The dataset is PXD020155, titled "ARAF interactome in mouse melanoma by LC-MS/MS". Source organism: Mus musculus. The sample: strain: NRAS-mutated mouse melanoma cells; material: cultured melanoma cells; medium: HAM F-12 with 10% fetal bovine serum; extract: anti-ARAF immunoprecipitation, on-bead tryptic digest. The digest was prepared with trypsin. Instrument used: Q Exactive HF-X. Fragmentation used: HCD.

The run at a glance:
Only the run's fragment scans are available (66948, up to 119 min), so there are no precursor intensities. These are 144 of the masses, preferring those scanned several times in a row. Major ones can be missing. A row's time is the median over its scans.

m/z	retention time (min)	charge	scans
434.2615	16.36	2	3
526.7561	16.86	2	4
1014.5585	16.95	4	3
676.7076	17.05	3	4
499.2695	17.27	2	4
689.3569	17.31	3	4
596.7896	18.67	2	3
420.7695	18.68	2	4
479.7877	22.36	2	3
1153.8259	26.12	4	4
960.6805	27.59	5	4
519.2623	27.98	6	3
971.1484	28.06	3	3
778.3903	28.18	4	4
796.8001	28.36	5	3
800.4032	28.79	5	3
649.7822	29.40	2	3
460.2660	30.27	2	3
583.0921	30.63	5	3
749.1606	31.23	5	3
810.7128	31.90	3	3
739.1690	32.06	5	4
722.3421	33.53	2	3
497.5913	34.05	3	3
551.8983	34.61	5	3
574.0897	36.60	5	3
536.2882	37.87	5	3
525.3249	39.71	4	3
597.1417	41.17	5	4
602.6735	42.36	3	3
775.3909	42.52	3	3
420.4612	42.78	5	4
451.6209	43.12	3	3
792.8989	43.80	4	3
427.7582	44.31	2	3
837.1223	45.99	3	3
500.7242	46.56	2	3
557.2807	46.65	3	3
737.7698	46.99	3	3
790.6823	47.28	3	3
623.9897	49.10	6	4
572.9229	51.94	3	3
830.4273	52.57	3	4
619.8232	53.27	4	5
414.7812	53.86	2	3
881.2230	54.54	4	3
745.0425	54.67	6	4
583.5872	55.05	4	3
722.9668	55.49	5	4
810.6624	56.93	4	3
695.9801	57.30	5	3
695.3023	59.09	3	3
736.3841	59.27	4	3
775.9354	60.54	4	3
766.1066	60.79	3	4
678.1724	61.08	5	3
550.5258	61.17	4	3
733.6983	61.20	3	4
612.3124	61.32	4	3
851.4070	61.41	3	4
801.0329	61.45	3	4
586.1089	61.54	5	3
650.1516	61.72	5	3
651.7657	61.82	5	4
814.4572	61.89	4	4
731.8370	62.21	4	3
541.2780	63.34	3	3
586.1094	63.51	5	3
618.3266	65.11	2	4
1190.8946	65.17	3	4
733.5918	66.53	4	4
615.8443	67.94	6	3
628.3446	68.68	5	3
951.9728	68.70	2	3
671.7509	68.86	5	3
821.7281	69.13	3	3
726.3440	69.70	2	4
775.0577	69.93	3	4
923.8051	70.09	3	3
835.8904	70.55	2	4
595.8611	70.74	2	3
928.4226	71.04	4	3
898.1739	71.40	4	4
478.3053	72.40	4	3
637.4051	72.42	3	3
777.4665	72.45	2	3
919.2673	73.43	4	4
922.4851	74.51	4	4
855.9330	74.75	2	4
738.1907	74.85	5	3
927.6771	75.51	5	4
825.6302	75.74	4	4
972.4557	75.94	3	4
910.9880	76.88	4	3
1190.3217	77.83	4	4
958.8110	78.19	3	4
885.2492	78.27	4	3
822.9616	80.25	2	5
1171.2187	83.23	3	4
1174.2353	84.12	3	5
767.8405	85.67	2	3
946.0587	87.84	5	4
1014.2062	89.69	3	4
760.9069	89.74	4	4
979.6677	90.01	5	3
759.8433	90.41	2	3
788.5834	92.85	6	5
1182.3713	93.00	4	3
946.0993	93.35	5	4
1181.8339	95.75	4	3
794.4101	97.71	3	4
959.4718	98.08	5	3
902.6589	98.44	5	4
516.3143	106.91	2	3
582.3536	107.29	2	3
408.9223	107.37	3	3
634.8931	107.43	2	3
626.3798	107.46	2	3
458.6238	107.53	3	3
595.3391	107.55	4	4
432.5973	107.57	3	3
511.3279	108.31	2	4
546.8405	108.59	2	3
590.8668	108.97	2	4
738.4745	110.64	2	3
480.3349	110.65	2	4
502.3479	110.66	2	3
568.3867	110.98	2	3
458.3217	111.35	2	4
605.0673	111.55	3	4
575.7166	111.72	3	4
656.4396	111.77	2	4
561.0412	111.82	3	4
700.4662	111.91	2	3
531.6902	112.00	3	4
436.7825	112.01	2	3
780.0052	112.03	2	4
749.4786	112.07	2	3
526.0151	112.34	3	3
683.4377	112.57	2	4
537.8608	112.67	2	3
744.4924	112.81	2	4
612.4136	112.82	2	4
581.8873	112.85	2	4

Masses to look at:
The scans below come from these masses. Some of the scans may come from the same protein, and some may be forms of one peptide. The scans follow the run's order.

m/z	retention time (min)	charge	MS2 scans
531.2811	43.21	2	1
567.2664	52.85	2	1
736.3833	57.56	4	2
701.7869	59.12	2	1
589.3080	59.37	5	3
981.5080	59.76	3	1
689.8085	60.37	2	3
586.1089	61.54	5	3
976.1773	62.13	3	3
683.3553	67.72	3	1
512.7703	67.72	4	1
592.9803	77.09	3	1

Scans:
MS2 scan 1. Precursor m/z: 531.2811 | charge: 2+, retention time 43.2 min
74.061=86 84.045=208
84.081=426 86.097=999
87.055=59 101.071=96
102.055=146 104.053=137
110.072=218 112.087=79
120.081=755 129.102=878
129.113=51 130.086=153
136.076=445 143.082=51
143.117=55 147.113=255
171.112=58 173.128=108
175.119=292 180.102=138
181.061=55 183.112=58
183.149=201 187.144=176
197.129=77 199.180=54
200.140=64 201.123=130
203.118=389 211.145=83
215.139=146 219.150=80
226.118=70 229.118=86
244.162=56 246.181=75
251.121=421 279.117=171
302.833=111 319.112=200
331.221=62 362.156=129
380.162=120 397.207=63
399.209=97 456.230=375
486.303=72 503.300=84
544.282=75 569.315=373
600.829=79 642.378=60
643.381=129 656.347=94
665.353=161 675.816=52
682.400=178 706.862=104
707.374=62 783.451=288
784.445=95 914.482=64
Annotation: {"y1": 175.119, "y3": 399.209, "y4": 456.230, "y5": 569.315, "y6": 682.400, "y7": 783.451, "y8": 914.482, "b2": 279.117, "b3": 380.162, "b3-H2O": 362.156, "a2": 251.121, "internal LG-CO": 143.117, "internal LG": 171.112, "internal TL-CO": 187.144, "internal TL-H2O": 197.129, "internal TL": 215.139, "Imm-T": 74.061, "Imm-L/I": 86.097, "Imm-M": 104.053, "Imm-H": 110.072, "Imm-R-NH3": 112.087, "Imm-F": 120.081, "Imm-R": 129.113}
ID: FMTLLGHSR, probability 99%
Source protein: 2-oxoglutarate dehydrogenase-like, mitochondrial (Ogdhl, B2RXT3)

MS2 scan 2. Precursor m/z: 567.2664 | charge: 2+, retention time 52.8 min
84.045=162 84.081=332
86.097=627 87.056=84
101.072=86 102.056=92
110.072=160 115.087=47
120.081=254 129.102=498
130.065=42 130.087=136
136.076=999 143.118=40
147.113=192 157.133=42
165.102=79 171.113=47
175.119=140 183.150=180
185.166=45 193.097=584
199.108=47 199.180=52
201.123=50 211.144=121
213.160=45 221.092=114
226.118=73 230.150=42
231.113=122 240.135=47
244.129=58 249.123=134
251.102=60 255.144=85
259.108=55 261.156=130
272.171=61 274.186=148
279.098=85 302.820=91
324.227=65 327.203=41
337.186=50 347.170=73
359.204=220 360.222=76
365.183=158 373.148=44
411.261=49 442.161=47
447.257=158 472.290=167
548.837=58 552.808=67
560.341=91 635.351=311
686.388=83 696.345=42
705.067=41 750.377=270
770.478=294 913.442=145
Annotation: {"y1": 175.119, "y2": 272.171, "y3": 359.204, "y4": 472.290, "y5": 635.351, "y6": 750.377, "y7": 913.442, "b2": 221.092, "y2-NH3": 255.144, "a2": 193.097, "internal IS": 201.123, "internal YD-CO": 251.102, "internal YD": 279.098, "internal YYD": 442.161, "Imm-L/I": 86.097, "Imm-Y": 136.076}
ID: GYYDYISPR, probability 99%
Source protein: 2-oxoglutarate dehydrogenase-like, mitochondrial (Ogdhl, B2RXT3)

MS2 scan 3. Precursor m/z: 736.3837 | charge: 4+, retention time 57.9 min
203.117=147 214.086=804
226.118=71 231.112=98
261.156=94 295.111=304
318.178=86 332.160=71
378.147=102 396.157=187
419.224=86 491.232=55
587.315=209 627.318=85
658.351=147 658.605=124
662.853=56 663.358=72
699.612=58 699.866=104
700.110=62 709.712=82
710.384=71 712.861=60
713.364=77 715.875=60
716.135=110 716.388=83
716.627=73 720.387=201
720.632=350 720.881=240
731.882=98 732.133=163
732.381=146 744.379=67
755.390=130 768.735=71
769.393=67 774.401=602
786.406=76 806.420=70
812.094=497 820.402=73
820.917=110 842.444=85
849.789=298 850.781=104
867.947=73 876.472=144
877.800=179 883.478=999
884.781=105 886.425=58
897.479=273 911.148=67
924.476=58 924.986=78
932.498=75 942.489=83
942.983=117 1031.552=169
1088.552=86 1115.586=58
Annotation: {"y2": 261.156, "y3": 318.178, "y4": 419.224, "y6": 587.315, "y7": 658.351, "y10": 897.479, "y14++": 662.853, "y15++": 744.379, "y18++": 942.489, "y20+++": 709.712, "y21+++": 755.390, "y22+++": 774.401, "y23+++": 812.094, "y24+++": 849.789, "y25+++": 883.478, "y26+++": 932.498, "y26++++": 699.612, "b2": 295.111, "b3": 396.157, "b2-CH4SO": 231.112, "b3-CH4SO": 332.160, "b3-H2O": 378.147, "b4-H2O": 491.232, "p-CH4SO++++": 720.387, "p-H2O++++": 731.882, "p-NH3++++": 732.133, "y14++ iso1": 663.358, "y26++++ iso1": 699.866, "y26++++ iso2": 700.110, "p-CH4SO++++ iso1": 720.632, "p-CH4SO++++ iso2": 720.881, "p-NH3++++ iso1": 732.381, "y18++ iso1": 942.983}
ID: FM(ox)TLLGHSRPIWYVGRDPAAAPATGNK, probability 99%
Source protein: 2-oxoglutarate dehydrogenase-like, mitochondrial (Ogdhl, B2RXT3)

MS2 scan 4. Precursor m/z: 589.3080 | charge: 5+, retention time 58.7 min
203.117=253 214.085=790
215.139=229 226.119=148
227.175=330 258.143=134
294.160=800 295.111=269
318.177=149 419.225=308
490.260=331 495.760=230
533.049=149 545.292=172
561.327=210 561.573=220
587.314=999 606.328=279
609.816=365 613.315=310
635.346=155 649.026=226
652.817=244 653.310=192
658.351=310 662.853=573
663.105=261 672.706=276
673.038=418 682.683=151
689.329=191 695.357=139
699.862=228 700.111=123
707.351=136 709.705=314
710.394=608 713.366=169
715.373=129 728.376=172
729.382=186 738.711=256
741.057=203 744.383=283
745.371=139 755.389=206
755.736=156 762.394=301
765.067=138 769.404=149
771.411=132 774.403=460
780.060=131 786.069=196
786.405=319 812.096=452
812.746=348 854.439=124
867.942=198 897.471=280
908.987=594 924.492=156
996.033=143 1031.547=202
Same neutral mass as scan 3, at another charge. Shared peaks include that scan's y7, y10, y14++, y15++, y20+++, y21+++, y22+++ and y23+++.
Annotation: {"y3": 318.177, "y4": 419.225, "y5": 490.260, "y6": 587.314, "y6++": 294.160, "y7": 658.351, "y8": 729.382, "y10": 897.471, "y13++": 613.315, "y14++": 662.853, "y15++": 744.383, "y20+++": 709.705, "y21+++": 755.389, "y22+++": 774.403, "y23+++": 812.096, "b2": 295.111, "b11++": 635.346, "b12++": 728.376, "b17+++": 682.683, "b19+++": 738.711, "b20+++": 762.394, "b21+++": 786.069, "internal TL": 215.139, "internal LL": 227.175, "b21+++ iso1": 786.405}
ID: FM(ox)TLLGHSRPIWYVGRDPAAAPATGNK, probability 99%
Source protein: 2-oxoglutarate dehydrogenase-like, mitochondrial (Ogdhl, B2RXT3)

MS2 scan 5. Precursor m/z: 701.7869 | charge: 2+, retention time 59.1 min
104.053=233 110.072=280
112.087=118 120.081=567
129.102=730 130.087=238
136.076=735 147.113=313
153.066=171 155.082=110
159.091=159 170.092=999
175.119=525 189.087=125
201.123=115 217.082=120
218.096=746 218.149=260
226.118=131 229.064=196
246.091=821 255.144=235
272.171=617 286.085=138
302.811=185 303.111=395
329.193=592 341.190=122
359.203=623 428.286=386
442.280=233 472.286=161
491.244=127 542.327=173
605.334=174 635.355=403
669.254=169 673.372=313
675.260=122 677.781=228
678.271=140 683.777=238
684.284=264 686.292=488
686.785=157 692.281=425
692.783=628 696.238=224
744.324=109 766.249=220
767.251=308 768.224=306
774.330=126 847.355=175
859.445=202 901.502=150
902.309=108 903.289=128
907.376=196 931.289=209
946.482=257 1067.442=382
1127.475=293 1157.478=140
Against scan 2, the neutral mass is about 269.04 Da heavier. The peaks in common include scan 2's y1, y2, y3, y4 and y5.
Annotation: {"y1": 175.119, "y2": 272.171, "y3": 359.203, "y4": 472.286, "y5": 635.355, "y6": 774.330, "y9": 1157.478, "b2": 246.091, "b3": 303.111, "b6": 768.224, "b7": 931.289, "y2-NH3": 255.144, "y3-H2O": 341.190, "b2-NH3": 229.064, "b3-NH3": 286.085, "a2": 218.096, "a7": 903.289, "p-H2O++": 692.783, "Imm-M": 104.053, "Imm-R-NH3": 112.087, "Imm-Y": 136.076}
ID: NMGYYDYISPR with an aluminium ion in place of three protons (+23.958 Da); the site is not settled, probability 90%
Source protein: 2-oxoglutarate dehydrogenase-like, mitochondrial (Ogdhl, B2RXT3)

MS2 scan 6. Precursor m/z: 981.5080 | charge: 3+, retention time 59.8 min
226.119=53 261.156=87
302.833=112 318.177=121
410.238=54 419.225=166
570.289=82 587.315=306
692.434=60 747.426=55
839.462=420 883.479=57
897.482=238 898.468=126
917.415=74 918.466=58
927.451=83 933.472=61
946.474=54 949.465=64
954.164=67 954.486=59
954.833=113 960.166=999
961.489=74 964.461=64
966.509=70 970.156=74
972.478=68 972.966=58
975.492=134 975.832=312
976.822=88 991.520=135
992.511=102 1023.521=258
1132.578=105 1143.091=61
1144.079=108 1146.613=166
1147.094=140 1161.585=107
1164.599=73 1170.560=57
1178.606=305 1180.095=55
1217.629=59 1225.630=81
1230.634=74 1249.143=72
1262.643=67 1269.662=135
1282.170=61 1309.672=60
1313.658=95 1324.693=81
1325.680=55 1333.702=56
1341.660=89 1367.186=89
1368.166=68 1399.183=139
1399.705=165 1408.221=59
Same neutral mass as scan 4, at another charge. The peaks in common include scan 4's y3, y4, y6 and y10.
Annotation: {"y2": 261.156, "y3": 318.177, "y4": 419.225, "y6": 587.315, "y10": 897.482, "y13": 1225.630, "y14": 1324.693, "y21++": 1132.578, "y23++": 1217.629, "y25+++": 883.479, "b11": 1269.662, "b17++": 1023.521, "b20++": 1143.091, "b21++": 1178.606, "b23++": 1262.643, "y6-NH3": 570.289, "y18-H2O++": 933.472, "p-H2O+++": 975.492, "p-NH3+++": 975.832}
ID: FM(ox)TLLGHSRPIWYVGRDPAAAPATGNK, probability 90%
Source protein: 2-oxoglutarate dehydrogenase-like, mitochondrial (Ogdhl, B2RXT3)

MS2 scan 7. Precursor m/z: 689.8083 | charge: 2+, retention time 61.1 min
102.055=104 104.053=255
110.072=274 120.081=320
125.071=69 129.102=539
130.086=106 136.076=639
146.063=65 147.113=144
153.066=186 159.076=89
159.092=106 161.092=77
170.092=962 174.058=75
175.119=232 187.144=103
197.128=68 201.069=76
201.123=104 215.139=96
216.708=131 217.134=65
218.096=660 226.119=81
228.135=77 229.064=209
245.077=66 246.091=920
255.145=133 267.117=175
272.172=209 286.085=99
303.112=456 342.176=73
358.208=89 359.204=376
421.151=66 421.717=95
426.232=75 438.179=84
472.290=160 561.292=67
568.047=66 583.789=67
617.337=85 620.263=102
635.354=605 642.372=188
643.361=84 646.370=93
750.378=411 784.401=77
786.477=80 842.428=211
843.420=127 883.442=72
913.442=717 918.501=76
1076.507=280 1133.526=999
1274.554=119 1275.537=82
Compared with scan 5, the neutral mass is about 23.96 Da lighter. The peaks in common include scan 5's b2, b3, y1, y2, y3, y4 and y5. Moved by the same mass: scan 5's y6 to 750.378, y9 to 1133.526.
Annotation: {"y1": 175.119, "y2": 272.172, "y3": 359.204, "y4": 472.290, "y5": 635.354, "y6": 750.378, "y7": 913.442, "y8": 1076.507, "y9": 1133.526, "b2": 246.091, "b3": 303.112, "y2-NH3": 255.145, "y3-NH3": 342.176, "y5-H2O": 617.337, "b2-NH3": 229.064, "b3-NH3": 286.085, "a2": 218.096, "internal IS": 201.123, "Imm-M": 104.053, "Imm-Y": 136.076}
ID: NMGYYDYISPR, probability 99%
Source protein: 2-oxoglutarate dehydrogenase-like, mitochondrial (Ogdhl, B2RXT3)

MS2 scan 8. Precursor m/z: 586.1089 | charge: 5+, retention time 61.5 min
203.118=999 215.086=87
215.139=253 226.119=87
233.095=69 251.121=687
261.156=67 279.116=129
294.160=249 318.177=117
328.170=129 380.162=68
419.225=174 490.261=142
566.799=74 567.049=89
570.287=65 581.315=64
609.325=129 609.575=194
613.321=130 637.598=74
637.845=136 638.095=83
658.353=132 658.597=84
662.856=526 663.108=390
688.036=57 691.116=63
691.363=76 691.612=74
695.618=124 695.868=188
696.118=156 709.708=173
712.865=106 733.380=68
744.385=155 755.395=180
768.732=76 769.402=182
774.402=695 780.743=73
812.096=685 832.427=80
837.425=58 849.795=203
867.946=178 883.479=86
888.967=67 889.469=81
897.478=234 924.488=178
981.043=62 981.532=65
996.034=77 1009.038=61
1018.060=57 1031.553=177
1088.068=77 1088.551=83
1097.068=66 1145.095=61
Compared with scan 6, the neutral mass is about 15.99 Da lighter. Shared peaks include scan 6's y2, y3, y4, y10 and y25+++.
Annotation: {"y2": 261.156, "y3": 318.177, "y4": 419.225, "y5": 490.261, "y6++": 294.160, "y7": 658.353, "y10": 897.478, "y13++": 613.321, "y14++": 662.856, "y15++": 744.385, "y16++": 837.425, "y21+++": 755.395, "y22+++": 774.402, "y23+++": 812.096, "y24+++": 849.795, "y25+++": 883.479, "b2": 279.116, "b3": 380.162, "b18+++": 709.708, "b19+++": 733.380, "b21+++": 780.743, "b25+++": 889.469, "y6-NH3": 570.287, "a2": 251.121, "internal MT-H2O": 215.086, "internal TL": 215.139, "internal MT": 233.095}
ID: FMTLLGHSRPIWYVGRDPAAAPATGNK, probability 99%
Source protein: 2-oxoglutarate dehydrogenase-like, mitochondrial (Ogdhl, B2RXT3)

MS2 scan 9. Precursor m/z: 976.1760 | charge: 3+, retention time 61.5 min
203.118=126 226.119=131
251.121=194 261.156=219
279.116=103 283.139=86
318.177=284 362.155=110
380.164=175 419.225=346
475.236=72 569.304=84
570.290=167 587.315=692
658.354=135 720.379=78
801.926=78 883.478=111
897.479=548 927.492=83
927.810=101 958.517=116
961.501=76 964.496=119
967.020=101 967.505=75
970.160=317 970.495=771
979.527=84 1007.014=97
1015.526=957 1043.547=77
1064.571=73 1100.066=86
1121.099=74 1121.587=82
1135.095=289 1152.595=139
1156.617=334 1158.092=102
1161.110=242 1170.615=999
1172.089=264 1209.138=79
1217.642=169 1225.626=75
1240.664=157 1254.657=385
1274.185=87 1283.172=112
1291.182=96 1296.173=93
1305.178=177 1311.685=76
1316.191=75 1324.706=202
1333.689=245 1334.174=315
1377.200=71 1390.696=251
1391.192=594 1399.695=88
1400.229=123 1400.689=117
Same neutral mass as scan 8, in a different charge state and at about the same time. Shared peaks include that scan's b2, b3, y2, y3, y4, y7, y10 and y25+++.
Annotation: {"y2": 261.156, "y3": 318.177, "y4": 419.225, "y6": 587.315, "y7": 658.354, "y10": 897.479, "y13": 1225.626, "y14": 1324.706, "y22++": 1161.110, "y23++": 1217.642, "y24++": 1274.185, "y25+++": 883.478, "b2": 279.116, "b3": 380.164, "b9": 1043.547, "b12++": 720.379, "b13++": 801.926, "b17++": 1015.526, "b20++": 1135.095, "b21++": 1170.615, "b23++": 1254.657, "b24++": 1305.178, "b25++": 1333.689, "y6-H2O": 569.304, "y6-NH3": 570.290, "y22-NH3++": 1152.595, "y23-NH3++": 1209.138, "y25-NH3++": 1316.191, "b3-H2O": 362.155, "b4-H2O": 475.236, "b17-NH3++": 1007.014, "b24-H2O++": 1296.173, "a2": 251.121, "p-NH3+++": 970.495}
ID: FMTLLGHSRPIWYVGRDPAAAPATGNK, probability 99%
Source protein: 2-oxoglutarate dehydrogenase-like, mitochondrial (Ogdhl, B2RXT3)

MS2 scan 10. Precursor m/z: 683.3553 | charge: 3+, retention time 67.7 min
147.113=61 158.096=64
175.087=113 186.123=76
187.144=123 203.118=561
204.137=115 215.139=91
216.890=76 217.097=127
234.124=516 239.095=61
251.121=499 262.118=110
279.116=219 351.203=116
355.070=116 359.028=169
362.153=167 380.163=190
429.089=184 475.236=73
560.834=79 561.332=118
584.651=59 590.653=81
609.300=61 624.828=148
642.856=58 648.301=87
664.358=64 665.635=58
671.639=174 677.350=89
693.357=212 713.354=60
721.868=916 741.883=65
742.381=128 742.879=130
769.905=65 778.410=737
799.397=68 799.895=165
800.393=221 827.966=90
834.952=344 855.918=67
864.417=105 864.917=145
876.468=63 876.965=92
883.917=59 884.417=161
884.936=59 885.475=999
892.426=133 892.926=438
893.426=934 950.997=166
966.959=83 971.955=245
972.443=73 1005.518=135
Against scan 9, the neutral mass is about 878.46 Da lighter. Recurring here: scan 9's b2 and b3. Moved by the same mass, divided by the ion's charge: that scan's y22++ to 721.868 (y12++ here), y23++ to 778.410 (y13++ here), y24++ to 834.952 (y14++ here), y25+++ to 590.653 (y15+++ here).
Annotation: {"y5": 609.300, "y8": 1005.518, "y10++": 624.828, "y11++": 693.357, "y12++": 721.868, "y13++": 778.410, "y14++": 834.952, "y15++": 885.475, "y15+++": 590.653, "y16++": 950.997, "b2": 279.116, "b3": 380.163, "y12-NH3++": 713.354, "y15-H2O++": 876.468, "y15-NH3++": 876.965, "b3-H2O": 362.153, "b4-H2O": 475.236, "a2": 251.121, "p-H2O+++": 677.350, "internal TL-CO": 187.144, "internal TL": 215.139}
ID: FMTLLGHSRPIWYVGRD, probability 99%
Source protein: 2-oxoglutarate dehydrogenase-like, mitochondrial (Ogdhl, B2RXT3)

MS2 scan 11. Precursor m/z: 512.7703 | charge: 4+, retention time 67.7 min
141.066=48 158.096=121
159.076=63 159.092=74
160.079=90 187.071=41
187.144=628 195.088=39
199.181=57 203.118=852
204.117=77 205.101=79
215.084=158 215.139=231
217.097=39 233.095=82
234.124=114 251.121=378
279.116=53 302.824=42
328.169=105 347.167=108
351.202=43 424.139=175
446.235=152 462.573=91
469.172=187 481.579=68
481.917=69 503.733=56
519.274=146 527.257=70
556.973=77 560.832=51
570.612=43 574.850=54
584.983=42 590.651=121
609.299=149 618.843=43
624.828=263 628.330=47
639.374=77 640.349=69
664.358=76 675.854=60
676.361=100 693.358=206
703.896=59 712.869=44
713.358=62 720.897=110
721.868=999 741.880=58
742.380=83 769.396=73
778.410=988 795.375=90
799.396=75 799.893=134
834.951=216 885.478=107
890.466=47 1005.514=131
Same neutral mass as scan 10, at another charge and at about the same time. The peaks in common include scan 10's y8, y10++, y11++, y12++, y13++, y14++, y15++ and y15+++.
Annotation: {"y3": 347.167, "y4": 446.235, "y5": 609.299, "y6": 795.375, "y8": 1005.514, "y10++": 624.828, "y11++": 693.358, "y11+++": 462.573, "y12++": 721.868, "y12+++": 481.579, "y13++": 778.410, "y13+++": 519.274, "y14++": 834.951, "y14+++": 556.973, "y15++": 885.478, "y15+++": 590.651, "b2": 279.116, "y12-H2O++": 712.869, "y12-NH3++": 713.358, "y13-H2O++": 769.396, "a2": 251.121, "internal TL-CO": 187.144, "internal GH": 195.088, "internal MT-CO": 205.101, "internal MT-H2O": 215.084, "internal TL": 215.139, "internal MT": 233.095, "Imm-W": 159.092, "y12+++ iso1": 481.917}
ID: FMTLLGHSRPIWYVGRD, probability 99%
Source protein: 2-oxoglutarate dehydrogenase-like, mitochondrial (Ogdhl, B2RXT3)

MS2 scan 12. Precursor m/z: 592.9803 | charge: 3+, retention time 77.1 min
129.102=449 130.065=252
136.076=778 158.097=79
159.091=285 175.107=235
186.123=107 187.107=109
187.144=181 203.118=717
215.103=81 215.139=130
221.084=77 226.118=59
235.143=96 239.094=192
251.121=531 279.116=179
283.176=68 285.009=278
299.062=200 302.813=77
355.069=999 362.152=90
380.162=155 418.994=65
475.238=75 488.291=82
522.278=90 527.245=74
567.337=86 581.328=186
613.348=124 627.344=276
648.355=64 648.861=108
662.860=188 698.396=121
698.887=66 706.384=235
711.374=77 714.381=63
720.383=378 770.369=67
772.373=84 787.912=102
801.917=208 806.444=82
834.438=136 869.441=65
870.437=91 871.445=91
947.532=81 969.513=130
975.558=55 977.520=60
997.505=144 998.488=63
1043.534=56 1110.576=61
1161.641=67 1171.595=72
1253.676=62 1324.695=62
Relative to scan 1, the neutral mass is about 715.37 Da heavier. Shared peaks include that scan's b2 and b3. Moved by the same mass: that scan's y4 to 1171.595 (y10 here).
Annotation: {"y2": 175.107, "y8": 977.520, "y10": 1171.595, "b2": 279.116, "b3": 380.162, "b9": 1043.534, "b9++": 522.278, "b11": 1253.676, "b11++": 627.344, "b12++": 720.383, "b13++": 801.917, "b3-H2O": 362.152, "b4-H2O": 475.238, "b8-H2O": 869.441, "b12-H2O++": 711.374, "a2": 251.121, "Imm-Y": 136.076, "Imm-W": 159.091}
ID: FMTLLGHSRPIWYVG, probability 99%
Source protein: 2-oxoglutarate dehydrogenase-like, mitochondrial (Ogdhl, B2RXT3)

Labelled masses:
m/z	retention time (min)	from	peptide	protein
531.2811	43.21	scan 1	FMTLLGHSR	Ogdhl
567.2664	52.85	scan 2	GYYDYISPR	Ogdhl
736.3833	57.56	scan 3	FM(ox)TLLGHSRPIWYVGRDPAAAPATGNK	Ogdhl
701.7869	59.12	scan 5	NMGYYDYISPR with an aluminium ion in place of three protons (+23.958 Da) (unlocalised)	Ogdhl
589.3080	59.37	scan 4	FM(ox)TLLGHSRPIWYVGRDPAAAPATGNK	Ogdhl
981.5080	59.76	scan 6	FM(ox)TLLGHSRPIWYVGRDPAAAPATGNK	Ogdhl
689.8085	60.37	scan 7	NMGYYDYISPR	Ogdhl
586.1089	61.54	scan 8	FMTLLGHSRPIWYVGRDPAAAPATGNK	Ogdhl
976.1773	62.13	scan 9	FMTLLGHSRPIWYVGRDPAAAPATGNK	Ogdhl
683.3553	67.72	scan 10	FMTLLGHSRPIWYVGRD	Ogdhl
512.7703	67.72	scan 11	FMTLLGHSRPIWYVGRD	Ogdhl
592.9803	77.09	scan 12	FMTLLGHSRPIWYVG	Ogdhl

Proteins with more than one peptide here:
- Scans 1, 2, 3, 4, 5, 6, 7, 8, 9, 10, 11 and 12: 6 peptides of 2-oxoglutarate dehydrogenase-like, mitochondrial (Ogdhl, B2RXT3). These scans cover residues 948-985 of its 1010 residues.